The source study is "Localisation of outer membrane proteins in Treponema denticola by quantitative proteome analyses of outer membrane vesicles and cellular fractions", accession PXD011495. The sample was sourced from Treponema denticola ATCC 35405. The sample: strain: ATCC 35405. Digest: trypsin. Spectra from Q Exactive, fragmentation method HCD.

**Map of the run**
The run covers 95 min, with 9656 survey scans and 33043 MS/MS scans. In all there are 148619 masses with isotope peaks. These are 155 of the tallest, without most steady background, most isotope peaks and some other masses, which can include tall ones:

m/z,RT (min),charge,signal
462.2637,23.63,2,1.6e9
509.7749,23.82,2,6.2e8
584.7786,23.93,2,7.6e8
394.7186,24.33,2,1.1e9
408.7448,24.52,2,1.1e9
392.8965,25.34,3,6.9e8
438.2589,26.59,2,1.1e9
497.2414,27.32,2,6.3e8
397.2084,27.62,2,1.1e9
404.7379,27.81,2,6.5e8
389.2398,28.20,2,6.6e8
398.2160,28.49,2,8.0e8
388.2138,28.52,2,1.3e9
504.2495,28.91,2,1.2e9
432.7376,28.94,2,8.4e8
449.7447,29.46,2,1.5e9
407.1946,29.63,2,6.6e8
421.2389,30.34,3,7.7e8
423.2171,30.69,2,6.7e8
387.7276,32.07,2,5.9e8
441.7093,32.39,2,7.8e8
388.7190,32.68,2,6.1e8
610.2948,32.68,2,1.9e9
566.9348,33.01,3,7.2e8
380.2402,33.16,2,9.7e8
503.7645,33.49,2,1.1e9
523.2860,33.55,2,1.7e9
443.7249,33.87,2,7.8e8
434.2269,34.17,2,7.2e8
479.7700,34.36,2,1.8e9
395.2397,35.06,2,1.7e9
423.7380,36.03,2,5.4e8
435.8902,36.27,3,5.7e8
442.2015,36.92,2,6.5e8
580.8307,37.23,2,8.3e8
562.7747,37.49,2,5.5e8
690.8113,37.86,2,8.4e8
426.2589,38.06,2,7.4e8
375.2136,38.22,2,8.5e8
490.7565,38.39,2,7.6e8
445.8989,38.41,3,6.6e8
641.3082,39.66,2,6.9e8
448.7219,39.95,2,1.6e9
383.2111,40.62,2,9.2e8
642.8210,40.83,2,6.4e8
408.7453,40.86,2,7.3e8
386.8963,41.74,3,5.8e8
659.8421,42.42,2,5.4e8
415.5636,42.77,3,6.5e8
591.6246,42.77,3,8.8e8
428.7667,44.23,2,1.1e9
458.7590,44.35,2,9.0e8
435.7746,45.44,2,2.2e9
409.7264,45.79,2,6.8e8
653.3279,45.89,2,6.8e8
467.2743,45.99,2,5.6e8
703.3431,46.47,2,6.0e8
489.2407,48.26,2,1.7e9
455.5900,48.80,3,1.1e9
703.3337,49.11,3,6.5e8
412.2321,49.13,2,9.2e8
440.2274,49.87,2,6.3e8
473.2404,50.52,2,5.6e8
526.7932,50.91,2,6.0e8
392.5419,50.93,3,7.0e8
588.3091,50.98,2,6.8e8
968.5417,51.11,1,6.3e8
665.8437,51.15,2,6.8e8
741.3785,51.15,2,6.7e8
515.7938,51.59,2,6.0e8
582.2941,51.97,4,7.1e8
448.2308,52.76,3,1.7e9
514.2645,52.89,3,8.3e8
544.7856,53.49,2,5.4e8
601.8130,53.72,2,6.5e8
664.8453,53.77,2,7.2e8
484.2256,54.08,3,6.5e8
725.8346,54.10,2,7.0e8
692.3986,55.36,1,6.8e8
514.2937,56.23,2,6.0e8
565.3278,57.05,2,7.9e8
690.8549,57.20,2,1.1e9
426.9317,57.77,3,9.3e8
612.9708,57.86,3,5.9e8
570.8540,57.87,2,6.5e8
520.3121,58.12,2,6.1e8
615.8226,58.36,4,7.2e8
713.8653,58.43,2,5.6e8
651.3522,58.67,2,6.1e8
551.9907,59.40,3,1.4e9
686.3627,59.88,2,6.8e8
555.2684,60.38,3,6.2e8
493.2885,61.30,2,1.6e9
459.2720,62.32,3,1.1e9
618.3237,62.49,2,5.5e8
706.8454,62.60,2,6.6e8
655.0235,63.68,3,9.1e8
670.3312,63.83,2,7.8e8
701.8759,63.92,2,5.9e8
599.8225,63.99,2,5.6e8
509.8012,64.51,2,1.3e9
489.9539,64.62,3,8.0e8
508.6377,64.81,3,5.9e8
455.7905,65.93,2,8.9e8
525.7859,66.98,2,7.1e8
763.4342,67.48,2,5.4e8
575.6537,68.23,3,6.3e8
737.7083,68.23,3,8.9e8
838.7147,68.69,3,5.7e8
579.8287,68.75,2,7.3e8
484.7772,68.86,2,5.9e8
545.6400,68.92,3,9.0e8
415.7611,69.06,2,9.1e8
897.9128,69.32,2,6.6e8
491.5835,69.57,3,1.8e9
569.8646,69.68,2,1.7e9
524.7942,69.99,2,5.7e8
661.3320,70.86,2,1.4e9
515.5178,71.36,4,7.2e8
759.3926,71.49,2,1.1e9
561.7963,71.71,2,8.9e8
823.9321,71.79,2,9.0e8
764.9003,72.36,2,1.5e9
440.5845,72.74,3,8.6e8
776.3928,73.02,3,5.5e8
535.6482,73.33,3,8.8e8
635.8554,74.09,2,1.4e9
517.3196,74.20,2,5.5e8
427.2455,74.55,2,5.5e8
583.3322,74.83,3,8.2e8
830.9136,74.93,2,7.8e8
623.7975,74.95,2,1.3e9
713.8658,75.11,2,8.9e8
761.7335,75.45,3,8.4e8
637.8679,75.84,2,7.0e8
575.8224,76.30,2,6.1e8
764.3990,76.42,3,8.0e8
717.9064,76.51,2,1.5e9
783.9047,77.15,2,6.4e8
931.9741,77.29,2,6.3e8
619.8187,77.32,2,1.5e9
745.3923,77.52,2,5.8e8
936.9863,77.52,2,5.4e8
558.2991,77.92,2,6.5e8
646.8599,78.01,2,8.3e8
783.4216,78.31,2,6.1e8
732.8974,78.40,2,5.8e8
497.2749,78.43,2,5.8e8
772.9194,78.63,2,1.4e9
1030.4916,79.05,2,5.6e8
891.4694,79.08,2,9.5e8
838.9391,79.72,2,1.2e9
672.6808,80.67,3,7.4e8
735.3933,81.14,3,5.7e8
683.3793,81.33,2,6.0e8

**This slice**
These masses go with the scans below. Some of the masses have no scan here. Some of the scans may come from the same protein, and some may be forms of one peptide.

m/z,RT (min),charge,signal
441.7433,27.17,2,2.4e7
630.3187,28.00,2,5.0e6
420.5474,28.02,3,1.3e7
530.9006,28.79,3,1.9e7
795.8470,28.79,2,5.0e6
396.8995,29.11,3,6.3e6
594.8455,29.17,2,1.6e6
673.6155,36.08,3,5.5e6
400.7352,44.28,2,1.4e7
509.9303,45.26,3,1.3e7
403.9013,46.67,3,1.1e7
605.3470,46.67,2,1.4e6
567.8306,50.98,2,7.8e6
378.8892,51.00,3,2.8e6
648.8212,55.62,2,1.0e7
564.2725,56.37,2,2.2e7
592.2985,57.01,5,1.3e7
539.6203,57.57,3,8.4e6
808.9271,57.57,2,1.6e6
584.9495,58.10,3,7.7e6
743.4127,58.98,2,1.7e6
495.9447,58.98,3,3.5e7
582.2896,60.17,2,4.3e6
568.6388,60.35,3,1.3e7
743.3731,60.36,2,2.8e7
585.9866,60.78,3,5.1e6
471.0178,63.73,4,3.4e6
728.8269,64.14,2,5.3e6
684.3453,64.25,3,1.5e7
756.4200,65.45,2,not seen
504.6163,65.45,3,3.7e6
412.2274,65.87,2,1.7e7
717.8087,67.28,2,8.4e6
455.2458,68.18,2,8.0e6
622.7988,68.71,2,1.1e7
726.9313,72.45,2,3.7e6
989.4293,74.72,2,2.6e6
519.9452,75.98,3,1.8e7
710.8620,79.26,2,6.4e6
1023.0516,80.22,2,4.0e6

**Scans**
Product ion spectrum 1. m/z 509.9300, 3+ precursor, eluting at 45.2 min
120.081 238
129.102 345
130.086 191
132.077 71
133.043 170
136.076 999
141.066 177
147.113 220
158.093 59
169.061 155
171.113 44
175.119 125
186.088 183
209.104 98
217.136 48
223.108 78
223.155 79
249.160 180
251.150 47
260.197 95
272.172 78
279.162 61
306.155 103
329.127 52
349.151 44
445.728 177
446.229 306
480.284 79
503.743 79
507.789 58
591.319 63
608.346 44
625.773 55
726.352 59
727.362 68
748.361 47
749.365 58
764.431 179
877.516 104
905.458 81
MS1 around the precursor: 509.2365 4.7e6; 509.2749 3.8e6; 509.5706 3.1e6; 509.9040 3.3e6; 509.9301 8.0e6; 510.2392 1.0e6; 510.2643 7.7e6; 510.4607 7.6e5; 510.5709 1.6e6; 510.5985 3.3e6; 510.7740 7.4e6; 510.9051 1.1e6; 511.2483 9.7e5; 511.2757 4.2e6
Peak assignments: y1 +K = 147.113, y2 +I = 260.197, y4 +GY = 480.284, y5 +Q = 608.346, y7 +GV = 764.431, y8 +I = 877.516, y9²⁺ +H = 507.789, b2 +AN = 186.088, y1-H2O = 129.102, y1-NH3 = 130.086, y5-NH3 = 591.319, b2-NH3 = 169.061, a2 = 158.093, internal IG = 171.113, internal AH = 209.104, internal HI-CO = 223.155, internal HI = 251.150, internal PAH = 306.155, internal C(cam)PA = 329.127, internal QGY = 349.151, immonium C(cam) = 133.043, immonium Y = 136.076
First choice: ANC(cam)PAHIGVQGYIK (almost certain, 99%)

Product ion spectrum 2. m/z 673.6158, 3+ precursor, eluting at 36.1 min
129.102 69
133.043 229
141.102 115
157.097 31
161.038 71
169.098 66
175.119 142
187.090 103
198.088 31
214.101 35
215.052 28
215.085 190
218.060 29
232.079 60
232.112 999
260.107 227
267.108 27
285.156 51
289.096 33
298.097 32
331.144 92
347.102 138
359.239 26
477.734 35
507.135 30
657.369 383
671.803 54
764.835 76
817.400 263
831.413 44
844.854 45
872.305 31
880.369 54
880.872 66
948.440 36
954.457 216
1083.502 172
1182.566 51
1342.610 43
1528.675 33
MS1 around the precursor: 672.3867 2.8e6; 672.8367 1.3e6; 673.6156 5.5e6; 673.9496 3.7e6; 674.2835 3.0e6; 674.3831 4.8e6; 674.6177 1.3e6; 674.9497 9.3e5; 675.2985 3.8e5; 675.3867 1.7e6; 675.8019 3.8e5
Peak assignments: y1 +R = 175.119, y3 +AL = 359.239, y6 +PSN = 657.369, y7 +C(cam) = 817.400, y8 +H = 954.457, y8²⁺ = 477.734, y9 +E = 1083.502, y10 +V = 1182.566, y11 +C(cam) = 1342.610, y11²⁺ = 671.803, y13 +GE = 1528.675, y13²⁺ = 764.835, y14²⁺ +C(cam) = 844.854, y15²⁺ +A = 880.369, b2 +C(cam)V = 260.107, b3 +A = 331.144, a1 = 133.043, a2 = 232.112, internal C(cam)G = 218.060, internal EH = 267.108, internal AC(cam)G = 289.096, internal HC(cam) = 298.097, internal C(cam)GE = 347.102, internal C(cam)GEC(cam) = 507.135, y15²⁺+i = 880.872
First choice: C(cam)VAC(cam)GEC(cam)VEHC(cam)PSNALR (almost certain, 99%)

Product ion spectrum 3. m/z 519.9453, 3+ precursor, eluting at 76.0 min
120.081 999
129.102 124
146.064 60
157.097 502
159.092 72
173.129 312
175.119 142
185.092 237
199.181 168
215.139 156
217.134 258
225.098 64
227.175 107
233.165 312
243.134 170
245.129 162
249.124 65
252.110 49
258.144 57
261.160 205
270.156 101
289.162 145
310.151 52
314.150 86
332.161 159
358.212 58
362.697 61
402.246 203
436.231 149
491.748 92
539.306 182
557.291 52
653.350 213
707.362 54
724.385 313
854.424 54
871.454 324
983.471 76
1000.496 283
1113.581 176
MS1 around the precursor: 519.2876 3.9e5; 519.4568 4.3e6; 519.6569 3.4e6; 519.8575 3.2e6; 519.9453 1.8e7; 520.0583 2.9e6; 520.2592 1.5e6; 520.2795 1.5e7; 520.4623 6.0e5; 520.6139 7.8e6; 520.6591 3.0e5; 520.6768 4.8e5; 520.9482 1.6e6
Peak assignments: y1 +R = 175.119, y2 +N = 289.162, y3 +L = 402.246, y4 +H = 539.306, y4²⁺ = 270.156, y5 +N = 653.350, y6 +A = 724.385, y6²⁺ = 362.697, y7 +F = 871.454, y7²⁺ = 436.231, y8 +E = 1000.496, y9 +L = 1113.581, y9²⁺ = 557.291, b2 +SP = 185.092, b3 +F = 332.161, y6-NH3 = 707.362, y7-NH3 = 854.424, y8-NH3 = 983.471, y8-H2O²⁺ = 491.748, b3-H2O = 314.150, a2 = 157.097, internal LL-CO = 199.181, internal LE-CO = 215.139, internal PF-CO = 217.134, internal LL = 227.175, internal FL-CO = 233.165, internal LE = 243.134, internal PF = 245.129, internal NH = 252.110, internal FL = 261.160, internal PFL = 358.212, immonium F = 120.081
First choice: SPFLLEFANHLNR (almost certain, 99%)

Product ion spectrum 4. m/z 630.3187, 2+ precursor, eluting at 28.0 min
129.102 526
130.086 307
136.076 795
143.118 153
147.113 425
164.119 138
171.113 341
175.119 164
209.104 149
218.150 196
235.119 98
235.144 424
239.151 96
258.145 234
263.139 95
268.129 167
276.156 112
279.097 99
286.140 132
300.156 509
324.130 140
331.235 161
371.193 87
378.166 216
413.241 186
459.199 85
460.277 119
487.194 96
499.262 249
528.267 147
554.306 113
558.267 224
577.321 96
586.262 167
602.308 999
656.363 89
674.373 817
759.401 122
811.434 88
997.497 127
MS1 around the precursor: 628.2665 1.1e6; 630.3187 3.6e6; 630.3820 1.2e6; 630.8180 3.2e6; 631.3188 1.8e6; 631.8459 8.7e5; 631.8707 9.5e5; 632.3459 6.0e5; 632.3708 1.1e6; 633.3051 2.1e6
Peak assignments: y1 +K = 147.113, y2 +E = 276.156, y5 +STL = 577.321, y6 +P = 674.373, y7 +H = 811.434, y9 +DA = 997.497, b2 +VY = 263.139, b3 +D = 378.166, b5 +AH = 586.262, y1-H2O = 129.102, y1-NH3 = 130.086, y2-H2O = 258.145, y6-H2O = 656.363, a2 = 235.144, a5 = 558.267, internal AH = 209.104, internal HP = 235.119, internal PST-H2O = 268.129, internal YD = 279.097, internal PST = 286.140, internal DAH = 324.130, internal YDAH = 487.194, internal PSTLE = 528.267, immonium Y = 136.076
First choice: VYDAHPSTLEK (almost certain, 99%)

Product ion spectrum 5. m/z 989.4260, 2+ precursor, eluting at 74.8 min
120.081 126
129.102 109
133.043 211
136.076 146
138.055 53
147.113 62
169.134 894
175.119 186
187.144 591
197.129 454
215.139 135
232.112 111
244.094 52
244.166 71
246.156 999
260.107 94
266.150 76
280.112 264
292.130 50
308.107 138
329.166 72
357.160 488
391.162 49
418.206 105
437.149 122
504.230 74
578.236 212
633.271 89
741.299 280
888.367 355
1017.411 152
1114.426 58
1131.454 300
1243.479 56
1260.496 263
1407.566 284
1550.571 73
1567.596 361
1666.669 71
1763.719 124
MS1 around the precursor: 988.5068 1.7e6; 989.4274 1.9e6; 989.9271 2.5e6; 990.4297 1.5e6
Peak assignments: y1 +R = 175.119, y2 +A = 246.156, y4 +GD = 418.206, y5 +C(cam) = 578.236, y6 +Y = 741.299, y7 +F = 888.367, y8 +E = 1017.411, y9 +N = 1131.454, y10 +E = 1260.496, y11 +F = 1407.566, y12 +C(cam) = 1567.596, y13 +V = 1666.669, y14 +P = 1763.719, b2 +TI = 215.139, y9-NH3 = 1114.426, y10-NH3 = 1243.479, y12-NH3 = 1550.571, b2-H2O = 197.129, a2 = 187.144, internal VC(cam)-CO = 232.112, internal EN = 244.094, internal VC(cam) = 260.107, internal C(cam)F-CO = 280.112, internal C(cam)F = 308.107, internal PVC(cam) = 357.160, internal FEN = 391.162, internal C(cam)FE = 437.149, internal PVC(cam)F = 504.230, internal PVC(cam)FE = 633.271, immonium F = 120.081, immonium C(cam) = 133.043, immonium Y = 136.076
First choice: TIPVC(cam)FENEFYC(cam)GDAR (almost certain, 99%)

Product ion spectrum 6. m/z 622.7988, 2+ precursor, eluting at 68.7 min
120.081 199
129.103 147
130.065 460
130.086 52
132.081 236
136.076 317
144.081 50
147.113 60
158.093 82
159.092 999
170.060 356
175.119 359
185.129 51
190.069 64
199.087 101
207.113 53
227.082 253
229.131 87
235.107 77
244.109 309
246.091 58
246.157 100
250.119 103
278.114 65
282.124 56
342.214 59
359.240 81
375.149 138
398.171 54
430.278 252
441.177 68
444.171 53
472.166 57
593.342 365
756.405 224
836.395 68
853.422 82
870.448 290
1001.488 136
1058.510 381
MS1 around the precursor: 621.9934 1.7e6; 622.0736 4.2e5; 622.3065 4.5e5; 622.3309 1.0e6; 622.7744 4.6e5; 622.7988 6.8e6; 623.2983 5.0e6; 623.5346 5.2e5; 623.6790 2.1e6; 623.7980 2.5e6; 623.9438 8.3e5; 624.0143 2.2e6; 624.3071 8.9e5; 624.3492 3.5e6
Peak assignments: y1 +R = 175.119, y2 +A = 246.157, y3 +L = 359.240, y4 +A = 430.278, y5 +Y = 593.342, y6 +Y = 756.405, y7 +N = 870.448, y8 +M = 1001.488, y9 +G = 1058.510, b2 +WG = 244.109, b3 +M = 375.149, y1-NH3 = 158.093, y2-NH3 = 229.131, y3-NH3 = 342.214, y7-NH3 = 853.422, b4-NH3 = 472.166, internal AL = 185.129, internal YA-CO = 207.113, internal YA = 235.107, internal MN = 246.091, internal NY-CO = 250.119, internal NY = 278.114, internal YYA = 398.171, internal NYY = 441.177, immonium Y = 136.076, immonium W = 159.092
First choice: WGMNYYALAR (almost certain, 99%)

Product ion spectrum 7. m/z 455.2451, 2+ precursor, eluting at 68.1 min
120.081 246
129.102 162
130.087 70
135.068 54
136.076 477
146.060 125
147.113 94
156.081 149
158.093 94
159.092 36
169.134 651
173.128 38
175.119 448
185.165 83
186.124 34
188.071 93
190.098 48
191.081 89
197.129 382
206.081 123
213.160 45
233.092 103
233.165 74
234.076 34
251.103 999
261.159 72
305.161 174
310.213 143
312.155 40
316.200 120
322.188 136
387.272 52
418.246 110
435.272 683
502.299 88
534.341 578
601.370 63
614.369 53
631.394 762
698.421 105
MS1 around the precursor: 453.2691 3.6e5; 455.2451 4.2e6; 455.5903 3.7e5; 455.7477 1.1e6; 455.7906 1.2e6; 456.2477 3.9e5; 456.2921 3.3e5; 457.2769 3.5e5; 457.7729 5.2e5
Peak assignments: y1 +R = 175.119, y2 +F = 322.188, y3 +L = 435.272, y4 +V = 534.341, y5 +P = 631.394, y5²⁺ = 316.200, y1-NH3 = 158.093, y2-NH3 = 305.161, y3-NH3 = 418.246, y5-NH3 = 614.369, a2 = 251.103, internal PV-CO = 169.134, internal VL-CO = 185.165, internal PV = 197.129, internal VL = 213.160, internal LF-CO = 233.165, internal LF = 261.159, internal PVL = 310.213, immonium F = 120.081, immonium Y = 136.076
First choice: DYPVLFR (almost certain, 99%)

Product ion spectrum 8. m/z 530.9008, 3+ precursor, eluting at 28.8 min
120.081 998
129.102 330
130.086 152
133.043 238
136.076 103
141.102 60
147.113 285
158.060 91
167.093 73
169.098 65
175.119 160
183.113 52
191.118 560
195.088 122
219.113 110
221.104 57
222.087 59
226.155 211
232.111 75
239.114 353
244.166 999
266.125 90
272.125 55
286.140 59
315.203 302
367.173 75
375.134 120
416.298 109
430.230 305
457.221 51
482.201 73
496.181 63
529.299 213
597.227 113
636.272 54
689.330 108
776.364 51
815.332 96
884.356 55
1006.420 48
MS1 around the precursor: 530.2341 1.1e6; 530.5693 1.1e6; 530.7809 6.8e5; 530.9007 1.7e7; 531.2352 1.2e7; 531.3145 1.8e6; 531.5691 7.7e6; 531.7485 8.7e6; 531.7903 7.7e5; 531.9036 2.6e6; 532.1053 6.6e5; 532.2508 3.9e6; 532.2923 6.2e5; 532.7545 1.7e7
Peak assignments: y1 +K = 147.113, y2 +P = 244.166, y3 +A = 315.203, y4 +D = 430.230, y5 +V = 529.299, y6 +C(cam) = 689.330, y7 +S = 776.364, y9 +DD = 1006.420, y11²⁺ +HQ = 636.272, b2 +AF = 219.113, b4 +TH = 457.221, b7 +QDD = 815.332, y1-H2O = 129.102, y1-NH3 = 130.086, y2-H2O = 226.155, b8-H2O = 884.356, a2 = 191.118, internal AP-CO = 141.102, internal AP = 169.098, internal TH-H2O = 221.104, internal TH = 239.114, internal HQ = 266.125, internal VDA = 286.140, internal THQ = 367.173, internal C(cam)VD = 375.134, internal THQD = 482.201, internal HQDD = 496.181, immonium F = 120.081, immonium C(cam) = 133.043
First choice: AFTHQDDSC(cam)VDAPK (almost certain, 99%)

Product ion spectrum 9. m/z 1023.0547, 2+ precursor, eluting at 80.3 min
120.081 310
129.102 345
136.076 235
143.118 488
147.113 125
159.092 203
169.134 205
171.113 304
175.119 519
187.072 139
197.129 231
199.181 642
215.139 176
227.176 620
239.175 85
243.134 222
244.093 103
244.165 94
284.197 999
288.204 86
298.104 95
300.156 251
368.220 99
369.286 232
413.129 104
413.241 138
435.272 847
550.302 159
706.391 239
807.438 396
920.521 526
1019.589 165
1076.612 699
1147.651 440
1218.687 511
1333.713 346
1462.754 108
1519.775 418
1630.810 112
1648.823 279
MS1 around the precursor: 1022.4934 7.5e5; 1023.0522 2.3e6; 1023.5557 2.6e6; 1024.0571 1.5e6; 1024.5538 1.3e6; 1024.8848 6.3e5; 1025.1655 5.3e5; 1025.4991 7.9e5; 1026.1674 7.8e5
Peak assignments: y1 +R = 175.119, y2 +L = 288.204, y3 +F = 435.272, y4 +D = 550.302, y6 +GV = 706.391, y7 +T = 807.438, y8 +I = 920.521, y9 +V = 1019.589, y10 +G = 1076.612, y11 +A = 1147.651, y12 +A = 1218.687, y13 +D = 1333.713, y14 +E = 1462.754, y15 +G = 1519.775, y16 +E = 1648.823, b2 +LL = 227.176, b3 +G = 284.197, y16-H2O = 1630.810, a2 = 199.181, internal LG-CO = 143.118, internal LG = 171.113, internal EG = 187.072, internal IT-H2O = 197.129, internal IT = 215.139, internal IE = 243.134, internal GIE = 300.156, internal LGIE = 413.241, immonium F = 120.081
First choice: LLGIEGEDAAGVITGVDFLR (almost certain, 99%)

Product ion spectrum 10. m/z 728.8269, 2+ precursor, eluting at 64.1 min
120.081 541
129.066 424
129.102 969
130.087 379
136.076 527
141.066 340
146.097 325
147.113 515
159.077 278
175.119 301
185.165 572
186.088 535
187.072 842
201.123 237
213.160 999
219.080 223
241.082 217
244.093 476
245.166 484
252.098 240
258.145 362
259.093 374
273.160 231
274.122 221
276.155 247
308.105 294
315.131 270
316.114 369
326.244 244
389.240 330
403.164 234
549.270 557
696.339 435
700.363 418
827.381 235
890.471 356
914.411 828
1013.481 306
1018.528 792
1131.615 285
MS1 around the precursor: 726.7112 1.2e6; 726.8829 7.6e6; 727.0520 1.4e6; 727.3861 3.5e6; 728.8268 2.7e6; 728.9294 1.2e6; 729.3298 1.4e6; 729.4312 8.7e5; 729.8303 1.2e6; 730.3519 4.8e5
Peak assignments: y1 +K = 147.113, y2 +E = 276.155, y3 +L = 389.240, y4 +C(cam) = 549.270, y5 +F = 696.339, y6 +M = 827.381, y7 +S = 914.411, y8 +V = 1013.481, b2 +AG = 129.066, b3 +G = 186.088, b4 +E = 315.131, y1-H2O = 129.102, y1-NH3 = 130.087, y2-H2O = 258.145, internal GGE = 244.093, internal GEE = 316.114, internal C(cam)LE = 403.164, immonium F = 120.081
First choice: AGGEEVSMFC(cam)LEK (almost certain, 99%)

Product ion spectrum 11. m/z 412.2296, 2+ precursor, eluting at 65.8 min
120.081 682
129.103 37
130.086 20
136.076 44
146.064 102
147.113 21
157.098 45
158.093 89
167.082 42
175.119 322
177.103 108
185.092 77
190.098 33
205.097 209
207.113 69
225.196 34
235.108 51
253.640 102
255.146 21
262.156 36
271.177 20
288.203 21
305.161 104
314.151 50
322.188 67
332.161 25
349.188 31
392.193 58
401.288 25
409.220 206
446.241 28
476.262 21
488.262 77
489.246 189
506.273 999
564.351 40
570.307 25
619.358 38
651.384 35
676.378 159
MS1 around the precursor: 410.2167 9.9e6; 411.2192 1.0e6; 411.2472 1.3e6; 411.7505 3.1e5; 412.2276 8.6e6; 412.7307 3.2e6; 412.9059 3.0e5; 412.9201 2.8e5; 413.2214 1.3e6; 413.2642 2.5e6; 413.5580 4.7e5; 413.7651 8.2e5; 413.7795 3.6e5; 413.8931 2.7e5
Peak assignments: y1 +R = 175.119, y2 +F = 322.188, y3 +S = 409.220, y4 +P = 506.273, y4²⁺ = 253.640, y5 +I = 619.358, y6 +G = 676.378, b2 +FG = 205.097, y1-NH3 = 158.093, y2-NH3 = 305.161, y3-NH3 = 392.193, y4-H2O = 488.262, y4-NH3 = 489.246, a2 = 177.103, internal PS-CO = 157.098, internal PS-H2O = 167.082, internal PS = 185.092, internal SF-CO = 207.113, internal SF = 235.108, internal PSF-H2O = 314.151, internal PSF = 332.161, immonium F = 120.081
First choice: FGIPSFR (highly likely, 90%)

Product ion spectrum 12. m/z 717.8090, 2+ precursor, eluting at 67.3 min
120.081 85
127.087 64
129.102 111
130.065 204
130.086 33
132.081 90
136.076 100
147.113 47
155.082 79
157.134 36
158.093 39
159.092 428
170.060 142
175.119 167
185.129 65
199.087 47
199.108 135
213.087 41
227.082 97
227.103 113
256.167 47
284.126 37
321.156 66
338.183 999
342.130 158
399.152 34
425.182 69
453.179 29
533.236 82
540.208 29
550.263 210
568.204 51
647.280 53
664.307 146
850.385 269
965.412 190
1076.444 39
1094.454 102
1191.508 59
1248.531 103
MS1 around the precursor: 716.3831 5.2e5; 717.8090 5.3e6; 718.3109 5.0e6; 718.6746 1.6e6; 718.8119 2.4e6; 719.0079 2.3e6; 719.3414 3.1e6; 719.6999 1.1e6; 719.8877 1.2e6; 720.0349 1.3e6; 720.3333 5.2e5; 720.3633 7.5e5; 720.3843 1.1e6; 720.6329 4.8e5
Peak assignments: y1 +R = 175.119, y2 +Y = 338.183, y4 +PD = 550.263, y5 +N = 664.307, y6 +W = 850.385, y7 +D = 965.412, y8 +E = 1094.454, y9 +P = 1191.508, y10 +G = 1248.531, y1-NH3 = 158.093, y2-NH3 = 321.156, y4-NH3 = 533.236, y5-NH3 = 647.280, y8-H2O = 1076.444, internal GP-CO = 127.087, internal GP = 155.082, internal PE-CO = 199.108, internal PD = 213.087, internal PE = 227.103, internal GPE = 284.126, internal PED = 342.130, internal GPED = 399.152, immonium Y = 136.076, immonium W = 159.092
First choice: WGPEDWNPDYR (almost certain, 99%)

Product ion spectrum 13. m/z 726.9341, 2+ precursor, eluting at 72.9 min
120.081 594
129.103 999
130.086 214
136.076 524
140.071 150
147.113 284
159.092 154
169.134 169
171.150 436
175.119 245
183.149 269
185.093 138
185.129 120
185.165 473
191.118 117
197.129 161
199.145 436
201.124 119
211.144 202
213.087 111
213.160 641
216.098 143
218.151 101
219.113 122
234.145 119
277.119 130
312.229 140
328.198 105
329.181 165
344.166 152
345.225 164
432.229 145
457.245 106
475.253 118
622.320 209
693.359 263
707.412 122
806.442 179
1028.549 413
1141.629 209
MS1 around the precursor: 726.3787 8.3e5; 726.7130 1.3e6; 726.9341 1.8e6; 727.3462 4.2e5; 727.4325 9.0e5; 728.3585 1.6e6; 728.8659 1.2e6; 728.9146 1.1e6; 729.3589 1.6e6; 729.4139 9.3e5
Peak assignments: y1 +R = 175.119, y3 +VA = 345.225, y11 = 1028.549, y12 +I = 1141.629, b2 +VI = 213.160, b3 +V = 312.229, y3-NH3 = 328.198, a2 = 185.165
First choice: VIVIGGGNVAIDVAR (highly likely, 90%)

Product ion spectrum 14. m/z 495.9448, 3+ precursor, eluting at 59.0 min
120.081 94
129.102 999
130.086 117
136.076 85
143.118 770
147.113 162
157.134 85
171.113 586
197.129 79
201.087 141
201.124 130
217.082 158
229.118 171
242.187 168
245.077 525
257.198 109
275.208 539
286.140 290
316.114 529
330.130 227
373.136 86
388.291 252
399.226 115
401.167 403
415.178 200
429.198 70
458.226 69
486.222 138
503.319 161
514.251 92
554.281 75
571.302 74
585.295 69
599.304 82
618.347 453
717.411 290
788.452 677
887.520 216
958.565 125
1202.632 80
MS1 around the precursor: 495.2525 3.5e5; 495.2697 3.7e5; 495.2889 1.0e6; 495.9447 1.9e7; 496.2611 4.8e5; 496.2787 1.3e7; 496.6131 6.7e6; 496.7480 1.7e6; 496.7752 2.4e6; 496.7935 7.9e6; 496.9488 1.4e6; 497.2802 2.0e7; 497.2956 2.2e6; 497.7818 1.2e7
Peak assignments: y1 +K = 147.113, y2 +K = 275.208, y3 +I = 388.291, y4 +D = 503.319, y5 +D = 618.347, y6 +V = 717.411, y7 +A = 788.452, y8 +V = 887.520, y9 +A = 958.565, y11 +DE = 1202.632, b2 +LG = 171.113, b4 +LD = 399.226, b6 +EA = 599.304, y1-H2O = 129.102, y1-NH3 = 130.086, y2-H2O = 257.198, a2 = 143.118, internal EA = 201.087, internal LD-CO = 201.124, internal DE-CO = 217.082, internal LD = 229.118, internal IK = 242.187, internal DE = 245.077, internal GLD = 286.140, internal DEA = 316.114, internal VDD = 330.130, internal AVDD = 401.167, internal LDEA = 429.198
First choice: LGLDEAVAVDDIKK (almost certain, 99%)

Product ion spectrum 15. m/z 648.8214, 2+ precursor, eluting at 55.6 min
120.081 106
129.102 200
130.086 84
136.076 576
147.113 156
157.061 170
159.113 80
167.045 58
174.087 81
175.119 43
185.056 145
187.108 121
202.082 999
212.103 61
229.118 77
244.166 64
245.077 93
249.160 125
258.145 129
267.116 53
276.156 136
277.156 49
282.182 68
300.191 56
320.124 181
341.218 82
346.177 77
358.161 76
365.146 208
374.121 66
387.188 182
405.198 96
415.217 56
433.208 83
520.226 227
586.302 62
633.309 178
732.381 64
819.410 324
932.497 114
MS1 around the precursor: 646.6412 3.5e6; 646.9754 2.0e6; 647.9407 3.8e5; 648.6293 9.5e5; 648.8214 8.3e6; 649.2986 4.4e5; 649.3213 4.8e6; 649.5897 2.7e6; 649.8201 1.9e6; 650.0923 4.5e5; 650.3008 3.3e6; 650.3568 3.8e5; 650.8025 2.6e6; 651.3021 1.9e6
Peak assignments: y1 +K = 147.113, y2 +E = 276.156, y3 +E = 405.198, y4 +D = 520.226, y5 +I = 633.309, y6 +V = 732.381, y7 +S = 819.410, y8 +I = 932.497, b2 +SN = 202.082, b3 +Y = 365.146, y1-H2O = 129.102, y1-NH3 = 130.086, y2-H2O = 258.145, y3-H2O = 387.188, b2-NH3 = 185.056, a2 = 174.087, internal SV-CO = 159.113, internal SV = 187.108, internal ID = 229.118, internal DE = 245.077, internal YI-CO = 249.160, internal YI = 277.156, internal ISV-H2O = 282.182, internal ISV = 300.191, internal IDE = 358.161, internal DEE = 374.121, internal SVID = 415.217, immonium Y = 136.076
First choice: SNYISVIDEEK (almost certain, 99%)

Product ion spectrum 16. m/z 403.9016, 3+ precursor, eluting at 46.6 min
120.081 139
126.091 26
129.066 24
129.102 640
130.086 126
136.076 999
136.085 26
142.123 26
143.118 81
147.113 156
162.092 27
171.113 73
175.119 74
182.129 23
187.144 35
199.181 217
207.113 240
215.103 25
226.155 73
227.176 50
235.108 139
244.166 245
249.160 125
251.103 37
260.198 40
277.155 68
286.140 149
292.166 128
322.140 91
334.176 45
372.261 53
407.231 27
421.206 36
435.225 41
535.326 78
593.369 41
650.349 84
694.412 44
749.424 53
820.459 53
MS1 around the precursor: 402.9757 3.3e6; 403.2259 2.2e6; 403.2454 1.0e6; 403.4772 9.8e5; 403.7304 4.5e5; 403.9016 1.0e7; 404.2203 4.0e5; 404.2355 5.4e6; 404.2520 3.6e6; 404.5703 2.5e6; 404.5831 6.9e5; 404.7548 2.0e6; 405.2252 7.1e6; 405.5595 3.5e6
Peak assignments: y1 +K = 147.113, y2 +P = 244.166, y3 +K = 372.261, y4 +Y = 535.326, y5 +D = 650.349, y6 +V = 749.424, y7 +A = 820.459, b2 +IL = 227.176, y1-H2O = 129.102, y1-NH3 = 130.086, y2-H2O = 226.155, a2 = 199.181, internal AV-CO = 143.118, internal AV = 171.113, internal YA-CO = 207.113, internal VD = 215.103, internal YA = 235.108, internal LY-CO = 249.160, internal LY = 277.155, internal AVD = 286.140, internal YK = 292.166, internal YAV = 334.176, immonium Y = 136.076
First choice: ILYAVDYKPK (almost certain, 99%)

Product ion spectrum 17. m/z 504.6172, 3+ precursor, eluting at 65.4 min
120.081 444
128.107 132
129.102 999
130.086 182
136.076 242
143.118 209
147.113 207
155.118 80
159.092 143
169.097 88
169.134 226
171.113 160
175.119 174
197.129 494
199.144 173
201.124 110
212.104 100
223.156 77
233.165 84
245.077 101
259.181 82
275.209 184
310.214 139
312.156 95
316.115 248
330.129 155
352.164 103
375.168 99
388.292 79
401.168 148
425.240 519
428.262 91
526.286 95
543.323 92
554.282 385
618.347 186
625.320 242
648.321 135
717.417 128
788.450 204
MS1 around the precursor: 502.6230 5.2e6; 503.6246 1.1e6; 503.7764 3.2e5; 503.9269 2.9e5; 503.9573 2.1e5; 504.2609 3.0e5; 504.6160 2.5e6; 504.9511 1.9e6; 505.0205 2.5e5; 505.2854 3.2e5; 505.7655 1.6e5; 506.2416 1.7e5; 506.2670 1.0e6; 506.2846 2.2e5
Against scan 14, this peptide measures about 26.02 Da heavier. Recurring here: that scan's y1, y2, y3, y5, y6 and y7. Moved by the same mass: that scan's b2 to 197.129, b4 to 425.240, b6 to 625.320.
Peak assignments: y1 +K = 147.113, y2 +K = 275.209, y3 +I = 388.292, y5 +DD = 618.347, y6 +V = 717.417, y7 +A = 788.450, b2 +(+26)-LG = 197.129, b3 +L = 310.214, b4 +D = 425.240, b5 +E = 554.282, b6 +A = 625.320, y1-H2O = 129.102, y1-NH3 = 130.086, a2 = 169.134, a5 = 526.286, internal GL-CO = 143.118, internal GL = 171.113, internal DE = 245.077, internal DEA = 316.115, internal VDD = 330.129, internal AVDD = 401.168
First choice: (+26)-LGLDEAVAVDDIKK (highly likely, 90%)

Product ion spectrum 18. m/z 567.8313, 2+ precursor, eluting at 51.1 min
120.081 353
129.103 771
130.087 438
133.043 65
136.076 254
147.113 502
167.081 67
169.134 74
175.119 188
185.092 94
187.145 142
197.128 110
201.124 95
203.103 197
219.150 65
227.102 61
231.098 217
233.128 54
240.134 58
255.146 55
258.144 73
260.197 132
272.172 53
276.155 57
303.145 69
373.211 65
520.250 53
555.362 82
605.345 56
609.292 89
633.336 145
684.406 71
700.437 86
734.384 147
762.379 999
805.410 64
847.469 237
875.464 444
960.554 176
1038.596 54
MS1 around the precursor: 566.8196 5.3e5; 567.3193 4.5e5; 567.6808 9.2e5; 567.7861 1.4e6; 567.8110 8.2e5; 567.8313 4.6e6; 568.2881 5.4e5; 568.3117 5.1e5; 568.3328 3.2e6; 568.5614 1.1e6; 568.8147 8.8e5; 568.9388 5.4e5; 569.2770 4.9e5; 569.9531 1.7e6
Peak assignments: y1 +K = 147.113, y2 +I = 260.197, b4 = 520.250, b5 +L = 633.336, b6 +E = 762.379, b7 +L = 875.464, y1-H2O = 129.103, y1-NH3 = 130.087, b2-NH3 = 303.145, a5 = 605.345, a6 = 734.384, a7 = 847.469, immonium Y = 136.076
First choice: YREALELIK (almost certain, 99%)

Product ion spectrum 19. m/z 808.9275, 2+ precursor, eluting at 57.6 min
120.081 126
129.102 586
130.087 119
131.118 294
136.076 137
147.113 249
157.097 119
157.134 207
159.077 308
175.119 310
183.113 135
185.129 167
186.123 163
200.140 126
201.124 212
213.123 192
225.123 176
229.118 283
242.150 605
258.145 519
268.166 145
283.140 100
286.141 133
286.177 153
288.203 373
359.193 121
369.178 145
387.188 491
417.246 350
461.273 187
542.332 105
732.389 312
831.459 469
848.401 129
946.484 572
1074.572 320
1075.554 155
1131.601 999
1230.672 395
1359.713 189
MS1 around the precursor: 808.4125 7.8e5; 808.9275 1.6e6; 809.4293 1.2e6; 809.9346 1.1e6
Peak assignments: y1 +R = 175.119, y2 +L = 288.203, y3 +E = 417.246, y6 +SLD = 732.389, y7 +V = 831.459, y8 +D = 946.484, y9 +K = 1074.572, y10 +G = 1131.601, y11 +V = 1230.672, y12 +E = 1359.713, b2 +TG = 159.077, b3 +V = 258.145, b4 +E = 387.188, b4-H2O = 369.178, a4 = 359.193, internal GV-CO = 129.102, internal GV = 157.097, internal SL-H2O = 183.113, internal GK = 186.123, internal SL = 201.124, internal VE = 229.118, internal GVE = 286.141
First choice: TGVEVGKDVSLDELR (almost certain, 99%)

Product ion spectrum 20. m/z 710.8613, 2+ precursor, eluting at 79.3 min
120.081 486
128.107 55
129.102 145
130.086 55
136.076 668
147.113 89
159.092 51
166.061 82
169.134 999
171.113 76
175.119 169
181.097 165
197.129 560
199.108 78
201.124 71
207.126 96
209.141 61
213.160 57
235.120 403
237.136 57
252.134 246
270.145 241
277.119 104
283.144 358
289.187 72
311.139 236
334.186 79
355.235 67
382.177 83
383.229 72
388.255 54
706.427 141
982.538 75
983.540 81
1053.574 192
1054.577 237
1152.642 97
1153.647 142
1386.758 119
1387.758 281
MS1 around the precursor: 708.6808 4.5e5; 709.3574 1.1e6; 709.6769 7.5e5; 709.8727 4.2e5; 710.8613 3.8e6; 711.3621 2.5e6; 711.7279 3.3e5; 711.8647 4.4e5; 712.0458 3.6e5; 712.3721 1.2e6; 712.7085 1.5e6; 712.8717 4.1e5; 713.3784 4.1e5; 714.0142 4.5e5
Peak assignments: y1 +K = 147.113, y3 +AA = 289.187, y4 +V = 388.255, b2 +YF = 311.139, b3 +A = 382.177, y1-H2O = 129.102, y1-NH3 = 130.086, y2-NH3 = 201.124, a2 = 283.144, immonium F = 120.081, immonium Y = 136.076
First choice: YFALFEFDVAAK (highly likely, 90%)

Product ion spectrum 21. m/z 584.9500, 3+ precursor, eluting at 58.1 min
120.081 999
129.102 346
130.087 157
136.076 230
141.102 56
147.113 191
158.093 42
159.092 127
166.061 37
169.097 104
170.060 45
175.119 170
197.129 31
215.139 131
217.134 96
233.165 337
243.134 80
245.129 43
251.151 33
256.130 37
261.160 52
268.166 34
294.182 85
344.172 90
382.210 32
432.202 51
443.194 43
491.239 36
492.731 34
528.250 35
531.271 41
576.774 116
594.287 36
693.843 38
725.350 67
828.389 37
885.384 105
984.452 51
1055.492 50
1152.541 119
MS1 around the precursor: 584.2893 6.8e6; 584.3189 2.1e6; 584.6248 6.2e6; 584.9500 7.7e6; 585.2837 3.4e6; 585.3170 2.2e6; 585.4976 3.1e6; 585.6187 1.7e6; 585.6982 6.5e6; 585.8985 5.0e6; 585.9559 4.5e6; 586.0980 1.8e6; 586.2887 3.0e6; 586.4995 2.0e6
Peak assignments: y1 +R = 175.119, y3 +C(cam)P = 432.202, y4 +V = 531.271, y6 +GH = 725.350, y7 +C(cam) = 885.384, y7²⁺ = 443.194, y8 +V = 984.452, y8²⁺ = 492.731, y9 +A = 1055.492, y9²⁺ = 528.250, y10 +P = 1152.541, y10²⁺ = 576.774, b2 +LE = 243.134, y1-NH3 = 158.093, a2 = 215.139, internal PA-CO = 141.102, internal PA = 169.097, internal PF-CO = 217.134, internal PF = 245.129, internal PAV = 268.166, immonium F = 120.081
First choice: LENPFPAVC(cam)GHVC(cam)PR (almost certain, 99%)

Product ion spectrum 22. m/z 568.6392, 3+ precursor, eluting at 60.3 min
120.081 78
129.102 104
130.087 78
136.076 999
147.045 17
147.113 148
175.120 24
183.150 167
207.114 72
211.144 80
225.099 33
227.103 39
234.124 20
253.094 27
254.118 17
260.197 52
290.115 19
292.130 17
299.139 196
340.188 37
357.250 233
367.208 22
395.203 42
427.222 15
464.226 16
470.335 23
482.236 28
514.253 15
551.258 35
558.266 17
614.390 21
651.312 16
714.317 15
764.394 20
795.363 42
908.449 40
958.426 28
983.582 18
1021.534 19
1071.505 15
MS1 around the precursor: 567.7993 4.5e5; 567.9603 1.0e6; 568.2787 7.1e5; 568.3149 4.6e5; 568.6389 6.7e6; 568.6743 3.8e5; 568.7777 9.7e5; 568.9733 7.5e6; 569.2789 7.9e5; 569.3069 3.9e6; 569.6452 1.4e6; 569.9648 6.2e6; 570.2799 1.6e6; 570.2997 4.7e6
Peak assignments: y1 +K = 147.113, y2 +I = 260.197, y3 +P = 357.250, y4 +I = 470.335, y9 = 983.582, y1-H2O = 129.102, y1-NH3 = 130.087, a2 = 299.139, internal IP-CO = 183.150, internal IP = 211.144, internal HS = 225.099, internal PE = 227.103, internal PEI = 340.188, internal SGIH = 395.203, internal SPEI = 427.222, immonium Y = 136.076
First choice: YYSGIHSSPEIIPIK (highly likely, 90%)

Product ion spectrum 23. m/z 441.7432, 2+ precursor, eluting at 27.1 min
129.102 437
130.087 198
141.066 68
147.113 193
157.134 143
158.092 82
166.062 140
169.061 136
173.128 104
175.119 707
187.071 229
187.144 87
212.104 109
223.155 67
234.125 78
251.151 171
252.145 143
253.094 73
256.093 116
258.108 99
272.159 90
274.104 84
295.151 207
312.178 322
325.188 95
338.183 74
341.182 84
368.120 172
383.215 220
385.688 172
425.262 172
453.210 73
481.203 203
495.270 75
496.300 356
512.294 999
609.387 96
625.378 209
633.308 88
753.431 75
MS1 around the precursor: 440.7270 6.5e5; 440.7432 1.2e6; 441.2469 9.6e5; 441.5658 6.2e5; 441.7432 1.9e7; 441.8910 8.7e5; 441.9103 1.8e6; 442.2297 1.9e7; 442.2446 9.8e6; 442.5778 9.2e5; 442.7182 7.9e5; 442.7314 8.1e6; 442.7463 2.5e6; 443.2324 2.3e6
Peak assignments: y1 +R = 175.119, y2 +H = 312.178, y3 +I = 425.262, y4 +S = 512.294, y5 +I = 625.378, y7 +GA = 753.431, b2 +EG = 187.071, b3 +A = 258.108, y1-NH3 = 158.092, y2-NH3 = 295.151, y4-NH3 = 495.270, b2-H2O = 169.061, internal IH-CO = 223.155, internal IH = 251.151, internal AIS = 272.159, internal SIH = 338.183
First choice: EGAISIHR (almost certain, 99%)

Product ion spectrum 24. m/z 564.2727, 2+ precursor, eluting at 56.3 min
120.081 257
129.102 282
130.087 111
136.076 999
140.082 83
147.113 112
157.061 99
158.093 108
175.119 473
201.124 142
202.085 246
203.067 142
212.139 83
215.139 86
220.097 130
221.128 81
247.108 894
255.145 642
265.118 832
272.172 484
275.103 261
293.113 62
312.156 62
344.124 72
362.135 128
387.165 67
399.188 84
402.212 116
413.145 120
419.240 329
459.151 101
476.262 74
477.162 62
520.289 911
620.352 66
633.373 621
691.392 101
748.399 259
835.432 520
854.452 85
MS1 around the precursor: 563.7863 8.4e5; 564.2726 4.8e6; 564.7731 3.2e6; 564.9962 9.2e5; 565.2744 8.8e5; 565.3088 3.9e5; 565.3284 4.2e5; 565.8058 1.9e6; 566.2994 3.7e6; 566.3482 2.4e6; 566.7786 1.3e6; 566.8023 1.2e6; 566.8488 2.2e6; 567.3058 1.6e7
Peak assignments: y1 +R = 175.119, y2 +P = 272.172, y3 +F = 419.240, y4 +T = 520.289, y5 +I = 633.373, y6 +D = 748.399, y7 +S = 835.432, b2 +EY = 293.113, y1-NH3 = 158.093, y2-NH3 = 255.145, y3-NH3 = 402.212, b2-H2O = 275.103, b3-H2O = 362.135, b4-H2O = 477.162, a2 = 265.118, internal SD = 203.067, internal IT = 215.139, immonium F = 120.081, immonium Y = 136.076
First choice: EYSDITFPR (almost certain, 99%)

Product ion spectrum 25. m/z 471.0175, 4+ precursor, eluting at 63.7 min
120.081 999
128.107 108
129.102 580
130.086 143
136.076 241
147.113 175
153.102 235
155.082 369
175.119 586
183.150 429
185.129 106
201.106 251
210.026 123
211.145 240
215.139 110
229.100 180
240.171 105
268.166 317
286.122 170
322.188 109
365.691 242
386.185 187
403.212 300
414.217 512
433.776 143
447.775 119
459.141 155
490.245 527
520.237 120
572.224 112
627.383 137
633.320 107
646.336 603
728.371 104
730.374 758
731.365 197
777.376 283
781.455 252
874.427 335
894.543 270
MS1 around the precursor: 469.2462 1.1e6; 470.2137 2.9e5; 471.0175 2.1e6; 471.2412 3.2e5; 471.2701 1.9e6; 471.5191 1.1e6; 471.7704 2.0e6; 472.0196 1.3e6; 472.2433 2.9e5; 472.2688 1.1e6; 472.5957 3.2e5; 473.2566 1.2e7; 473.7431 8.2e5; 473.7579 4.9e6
Peak assignments: y1 +R = 175.119, y3 +PM = 403.212, y4 +S = 490.245, y6 +GV = 646.336, y7 +M = 777.376, y8 +P = 874.427, b2²⁺ +KK = 129.102, b6 = 627.383, b8 +PG = 781.455, b9 +I = 894.543, b9²⁺ = 447.775, y3-NH3 = 386.185, b2-NH3 = 240.171, internal PGI = 268.166, internal PMG = 286.122
First choice: KKGEIAPGILPMGVSPMR (almost certain, 99%)

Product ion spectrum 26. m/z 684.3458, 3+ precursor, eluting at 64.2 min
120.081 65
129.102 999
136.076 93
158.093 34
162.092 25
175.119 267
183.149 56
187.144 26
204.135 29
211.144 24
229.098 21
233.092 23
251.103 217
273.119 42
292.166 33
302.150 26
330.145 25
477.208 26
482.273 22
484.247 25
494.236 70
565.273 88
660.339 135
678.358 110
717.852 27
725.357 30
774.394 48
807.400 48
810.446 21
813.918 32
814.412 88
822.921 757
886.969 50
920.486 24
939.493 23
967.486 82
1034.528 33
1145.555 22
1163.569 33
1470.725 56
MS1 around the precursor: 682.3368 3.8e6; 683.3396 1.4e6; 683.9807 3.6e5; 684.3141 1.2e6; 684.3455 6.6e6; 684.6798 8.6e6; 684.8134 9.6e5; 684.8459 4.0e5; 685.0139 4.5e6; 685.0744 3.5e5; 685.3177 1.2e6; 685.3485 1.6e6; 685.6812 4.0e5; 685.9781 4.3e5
Peak assignments: y1 +R = 175.119, y4 +GFD = 494.236, y5 +A = 565.273, y6 +L = 678.358, y7 +E = 807.400, y8 +L = 920.486, y9 +N = 1034.528, y10 +E = 1163.569, y11²⁺ +R = 660.339, y12²⁺ +D = 717.852, y13²⁺ +L = 774.394, y14²⁺ +P = 822.921, y15²⁺ +K = 886.969, y1-NH3 = 158.093, y2-NH3 = 273.119, y4-NH3 = 477.208, y10-H2O = 1145.555, y14-H2O²⁺ = 813.918, y14-NH3²⁺ = 814.412, a2 = 251.103, internal PL-CO = 183.149, internal PL = 211.144, internal YK = 292.166, internal PLDR = 482.273, internal PLDREN = 725.357, immonium F = 120.081, immonium Y = 136.076
First choice: DYKPLDRENLELAGFDR (almost certain, 99%)

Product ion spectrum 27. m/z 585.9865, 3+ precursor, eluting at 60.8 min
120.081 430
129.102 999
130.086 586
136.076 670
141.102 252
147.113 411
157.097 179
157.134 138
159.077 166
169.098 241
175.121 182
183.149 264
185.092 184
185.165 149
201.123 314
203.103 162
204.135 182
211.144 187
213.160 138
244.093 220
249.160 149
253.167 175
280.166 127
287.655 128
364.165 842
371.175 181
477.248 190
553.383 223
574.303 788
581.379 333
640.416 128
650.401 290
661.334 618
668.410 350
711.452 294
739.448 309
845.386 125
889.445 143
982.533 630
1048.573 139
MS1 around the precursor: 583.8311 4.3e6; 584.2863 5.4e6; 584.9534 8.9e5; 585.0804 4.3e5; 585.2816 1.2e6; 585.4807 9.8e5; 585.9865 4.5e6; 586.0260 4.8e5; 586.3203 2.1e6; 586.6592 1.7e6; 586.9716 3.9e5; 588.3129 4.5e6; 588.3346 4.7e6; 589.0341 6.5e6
Peak assignments: y1 +K = 147.113, y2 +G = 204.135, y3 +C(cam) = 364.165, y4 +L = 477.248, y5 +P = 574.303, y5²⁺ = 287.655, y6 +S = 661.334, y8 +DI = 889.445, b5 = 581.379, b6 +S = 668.410, b7 +A = 739.448, b9 +QD = 982.533, y1-H2O = 129.102, y1-NH3 = 130.086, b2-NH3 = 253.167, b6-H2O = 650.401, a5 = 553.383, a6 = 640.416, a7 = 711.452, internal SP-CO = 157.097, internal SA = 159.077, internal PL-CO = 183.149, internal SP = 185.092, internal LS = 201.123, internal PL = 211.144, internal QD = 244.093, internal PLC(cam) = 371.175
First choice: IRTPLSAQDISPLC(cam)GK (almost certain, 99%)

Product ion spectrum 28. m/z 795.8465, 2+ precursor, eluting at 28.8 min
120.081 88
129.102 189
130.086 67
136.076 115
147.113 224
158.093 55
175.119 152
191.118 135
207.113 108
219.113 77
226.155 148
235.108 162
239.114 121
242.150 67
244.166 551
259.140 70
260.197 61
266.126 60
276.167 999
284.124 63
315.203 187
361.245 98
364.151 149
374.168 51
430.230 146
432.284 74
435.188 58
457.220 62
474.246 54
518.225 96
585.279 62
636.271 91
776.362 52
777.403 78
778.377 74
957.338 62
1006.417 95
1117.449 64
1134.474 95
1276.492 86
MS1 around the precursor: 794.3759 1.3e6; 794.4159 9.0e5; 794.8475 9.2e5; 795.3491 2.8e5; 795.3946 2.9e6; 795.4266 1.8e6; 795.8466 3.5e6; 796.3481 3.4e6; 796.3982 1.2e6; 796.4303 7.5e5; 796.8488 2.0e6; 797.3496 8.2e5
Same neutral mass as scan 8, at another charge and at about the same time. Shared peaks include that scan's b4, y1, y2, y3, y4, y7, y9 and y11²⁺.
Peak assignments: y1 +K = 147.113, y2 +P = 244.166, y3 +A = 315.203, y4 +D = 430.230, y7 +SC(cam)V = 776.362, y9 +DD = 1006.417, y10 +Q = 1134.474, y11²⁺ +H = 636.271, b2 +AF = 219.113, b4 +TH = 457.220, b5 +Q = 585.279, b11 = 1276.492, y1-H2O = 129.102, y1-NH3 = 130.086, y2-H2O = 226.155, y10-NH3 = 1117.449, a2 = 191.118, internal DAP = 284.124, immonium F = 120.081
First choice: AFTHQDDSC(cam)VDAPK (almost certain, 99%)

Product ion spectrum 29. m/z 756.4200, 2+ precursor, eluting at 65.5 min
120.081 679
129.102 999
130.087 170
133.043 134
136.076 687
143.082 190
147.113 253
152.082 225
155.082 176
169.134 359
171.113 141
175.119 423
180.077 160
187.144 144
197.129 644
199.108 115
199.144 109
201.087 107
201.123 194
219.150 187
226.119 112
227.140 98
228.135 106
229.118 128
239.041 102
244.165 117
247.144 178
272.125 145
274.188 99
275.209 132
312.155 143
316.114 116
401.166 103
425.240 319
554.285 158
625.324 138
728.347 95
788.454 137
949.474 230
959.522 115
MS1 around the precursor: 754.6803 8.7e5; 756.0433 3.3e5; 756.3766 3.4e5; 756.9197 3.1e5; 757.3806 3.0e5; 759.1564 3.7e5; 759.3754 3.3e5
The same neutral mass as scan 17, in a different charge state and at about the same time. The peaks in common include that scan's b2, b4, b5, b6, y1, y2 and y7.
Peak assignments: y1 +K = 147.113, y2 +K = 275.209, y7 = 788.454, b2 +(+26)-LG = 197.129, b4 +LD = 425.240, b5 +E = 554.285, b6 +A = 625.324, y1-H2O = 129.102, y1-NH3 = 130.087, a2 = 169.134, internal DEA = 316.114, internal AVDD = 401.166
First choice: (+26)-LGLDEAVAVDDIKK (highly likely, 85%)

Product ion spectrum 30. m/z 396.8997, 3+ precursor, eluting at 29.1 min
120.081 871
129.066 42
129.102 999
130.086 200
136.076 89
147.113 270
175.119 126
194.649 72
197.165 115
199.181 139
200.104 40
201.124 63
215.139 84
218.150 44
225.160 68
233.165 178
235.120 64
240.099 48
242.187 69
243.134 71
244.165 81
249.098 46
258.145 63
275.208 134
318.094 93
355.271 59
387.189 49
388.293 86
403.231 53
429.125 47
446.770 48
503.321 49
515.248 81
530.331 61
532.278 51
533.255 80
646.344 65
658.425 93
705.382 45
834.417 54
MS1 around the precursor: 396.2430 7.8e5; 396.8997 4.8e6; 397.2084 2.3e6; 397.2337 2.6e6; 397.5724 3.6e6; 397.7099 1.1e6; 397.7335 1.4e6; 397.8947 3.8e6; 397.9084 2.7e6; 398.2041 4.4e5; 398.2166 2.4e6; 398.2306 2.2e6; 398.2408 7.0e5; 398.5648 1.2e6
Peak assignments: y1 +K = 147.113, y2 +K = 275.208, y3 +L = 388.293, y3²⁺ = 194.649, y4 +D = 503.321, y6 +SD = 705.382, y7 +E = 834.417, b2 +KL = 242.187, b3 +I = 355.271, y1-H2O = 129.102, y1-NH3 = 130.086, b2-NH3 = 225.160, internal SDD = 318.094
First choice: KLIESDDLKK (almost certain, 99%)

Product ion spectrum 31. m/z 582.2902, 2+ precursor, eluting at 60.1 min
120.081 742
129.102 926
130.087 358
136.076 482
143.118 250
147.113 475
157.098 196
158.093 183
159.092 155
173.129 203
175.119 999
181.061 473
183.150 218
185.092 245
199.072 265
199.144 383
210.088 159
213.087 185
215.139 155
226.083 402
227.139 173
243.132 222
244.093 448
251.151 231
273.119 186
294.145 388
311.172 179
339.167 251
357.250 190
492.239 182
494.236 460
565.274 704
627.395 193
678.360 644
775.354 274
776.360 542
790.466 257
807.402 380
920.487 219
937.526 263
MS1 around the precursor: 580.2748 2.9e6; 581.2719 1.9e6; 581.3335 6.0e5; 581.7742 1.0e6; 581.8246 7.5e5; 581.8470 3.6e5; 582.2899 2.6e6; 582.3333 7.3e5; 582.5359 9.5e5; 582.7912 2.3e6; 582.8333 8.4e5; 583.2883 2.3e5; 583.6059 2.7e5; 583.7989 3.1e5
Compared with scan 26, the neutral mass is about 887.45 Da lighter. Shared peaks include scan 26's y1, y4, y5, y6, y7 and y8.
Peak assignments: y1 +R = 175.119, y4 +GFD = 494.236, y5 +A = 565.274, y6 +L = 678.360, y7 +E = 807.402, y8 +L = 920.487, b2 +EN = 244.093, y1-NH3 = 158.093, y2-NH3 = 273.119, b2-H2O = 226.083, b3-H2O = 339.167, internal LE-CO = 215.139, internal LE = 243.132, immonium F = 120.081
First choice: ENLELAGFDR (almost certain, 99%)

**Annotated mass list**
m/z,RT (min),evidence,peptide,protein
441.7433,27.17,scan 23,EGAISIHR,Pyridine nucleotide-disulphide oxidoreductase family protein (Q73KQ0)
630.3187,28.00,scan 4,VYDAHPSTLEK,Pyridine nucleotide-disulphide oxidoreductase family protein (Q73KQ0)
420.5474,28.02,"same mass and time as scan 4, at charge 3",VYDAHPSTLEK,Pyridine nucleotide-disulphide oxidoreductase family protein (Q73KQ0)
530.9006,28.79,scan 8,AFTHQDDSC(cam)VDAPK,Uncharacterized protein (Q73QA6)
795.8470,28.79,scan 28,AFTHQDDSC(cam)VDAPK,Uncharacterized protein (Q73QA6)
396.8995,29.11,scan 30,KLIESDDLKK,Uncharacterized protein (Q73QA6)
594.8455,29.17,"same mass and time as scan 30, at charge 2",KLIESDDLKK,Uncharacterized protein (Q73QA6)
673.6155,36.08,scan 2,C(cam)VAC(cam)GEC(cam)VEHC(cam)PSNALR,Pyridine nucleotide-disulphide oxidoreductase family protein (Q73KQ0)
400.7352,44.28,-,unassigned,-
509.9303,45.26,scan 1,ANC(cam)PAHIGVQGYIK,Pyridine nucleotide-disulphide oxidoreductase family protein (Q73KQ0)
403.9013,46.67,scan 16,ILYAVDYKPK,Pyridine nucleotide-disulphide oxidoreductase family protein (Q73KQ0)
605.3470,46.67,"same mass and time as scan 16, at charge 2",ILYAVDYKPK,Pyridine nucleotide-disulphide oxidoreductase family protein (Q73KQ0)
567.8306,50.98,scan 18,YREALELIK,Pyridine nucleotide-disulphide oxidoreductase family protein (Q73KQ0)
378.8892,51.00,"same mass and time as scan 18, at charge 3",YREALELIK,Pyridine nucleotide-disulphide oxidoreductase family protein (Q73KQ0)
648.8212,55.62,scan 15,SNYISVIDEEK,Pyridine nucleotide-disulphide oxidoreductase family protein (Q73KQ0)
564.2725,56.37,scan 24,EYSDITFPR,Uncharacterized protein (Q73QA6)
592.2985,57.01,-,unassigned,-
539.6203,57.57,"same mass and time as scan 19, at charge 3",TGVEVGKDVSLDELR,Pyridine nucleotide-disulphide oxidoreductase family protein (Q73KQ0)
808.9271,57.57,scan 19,TGVEVGKDVSLDELR,Pyridine nucleotide-disulphide oxidoreductase family protein (Q73KQ0)
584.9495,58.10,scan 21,LENPFPAVC(cam)GHVC(cam)PR,Pyridine nucleotide-disulphide oxidoreductase family protein (Q73KQ0)
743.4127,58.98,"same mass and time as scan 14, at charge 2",LGLDEAVAVDDIKK,Pyridine nucleotide-disulphide oxidoreductase family protein (Q73KQ0)
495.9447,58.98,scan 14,LGLDEAVAVDDIKK,Pyridine nucleotide-disulphide oxidoreductase family protein (Q73KQ0)
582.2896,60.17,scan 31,ENLELAGFDR,Pyridine nucleotide-disulphide oxidoreductase family protein (Q73KQ0)
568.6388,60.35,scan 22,YYSGIHSSPEIIPIK,Uncharacterized protein (Q73QA6)
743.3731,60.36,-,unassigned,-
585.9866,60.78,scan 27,IRTPLSAQDISPLC(cam)GK,Pyridine nucleotide-disulphide oxidoreductase family protein (Q73KQ0)
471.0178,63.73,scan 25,KKGEIAPGILPMGVSPMR,Pyridine nucleotide-disulphide oxidoreductase family protein (Q73KQ0)
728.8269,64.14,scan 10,AGGEEVSMFC(cam)LEK,Pyridine nucleotide-disulphide oxidoreductase family protein (Q73KQ0)
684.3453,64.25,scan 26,DYKPLDRENLELAGFDR,Pyridine nucleotide-disulphide oxidoreductase family protein (Q73KQ0)
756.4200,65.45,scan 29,(+26)-LGLDEAVAVDDIKK,Pyridine nucleotide-disulphide oxidoreductase family protein (Q73KQ0)
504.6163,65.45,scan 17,(+26)-LGLDEAVAVDDIKK,Pyridine nucleotide-disulphide oxidoreductase family protein (Q73KQ0)
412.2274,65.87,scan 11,FGIPSFR,Pyridine nucleotide-disulphide oxidoreductase family protein (Q73KQ0)
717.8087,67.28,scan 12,WGPEDWNPDYR,Pyridine nucleotide-disulphide oxidoreductase family protein (Q73KQ0)
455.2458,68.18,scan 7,DYPVLFR,Uncharacterized protein (Q73QA6)
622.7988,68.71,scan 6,WGMNYYALAR,Uncharacterized protein (Q73QA6)
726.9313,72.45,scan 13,VIVIGGGNVAIDVAR,Pyridine nucleotide-disulphide oxidoreductase family protein (Q73KQ0)
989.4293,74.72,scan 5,TIPVC(cam)FENEFYC(cam)GDAR,Uncharacterized protein (Q73QA6)
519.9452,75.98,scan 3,SPFLLEFANHLNR,Pyridine nucleotide-disulphide oxidoreductase family protein (Q73KQ0)
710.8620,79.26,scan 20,YFALFEFDVAAK,Uncharacterized protein (Q73QA6)
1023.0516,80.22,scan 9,LLGIEGEDAAGVITGVDFLR,Pyridine nucleotide-disulphide oxidoreductase family protein (Q73KQ0)

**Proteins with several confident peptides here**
- Scans 1, 2, 3, 4, 9, 10, 11, 12, 13, 14, 15, 16, 17, 18, 19, 21, 23, 25, 26, 27, 29 and 31: 20 peptides of Pyridine nucleotide-disulphide oxidoreductase family protein (TDE_2167, Q73KQ0). These scans cover residues 10-19, 22-34, 70-85, 150-167, 300-327, 352-362, 378-391, 398-421, 430-443, 507-513, 535-549, 567-586, 600-614, 619-631, 766-773, 789-805 and 875-885 of its 914 residues.
- Scans 5, 6, 7, 8, 20, 22, 24, 28 and 30: 8 peptides of Uncharacterized protein (TDE_0537, Q73QA6). These scans cover residues 70-76, 92-106, 133-160, 174-187, 213-222, 232-241 and 282-290 of its 324 residues.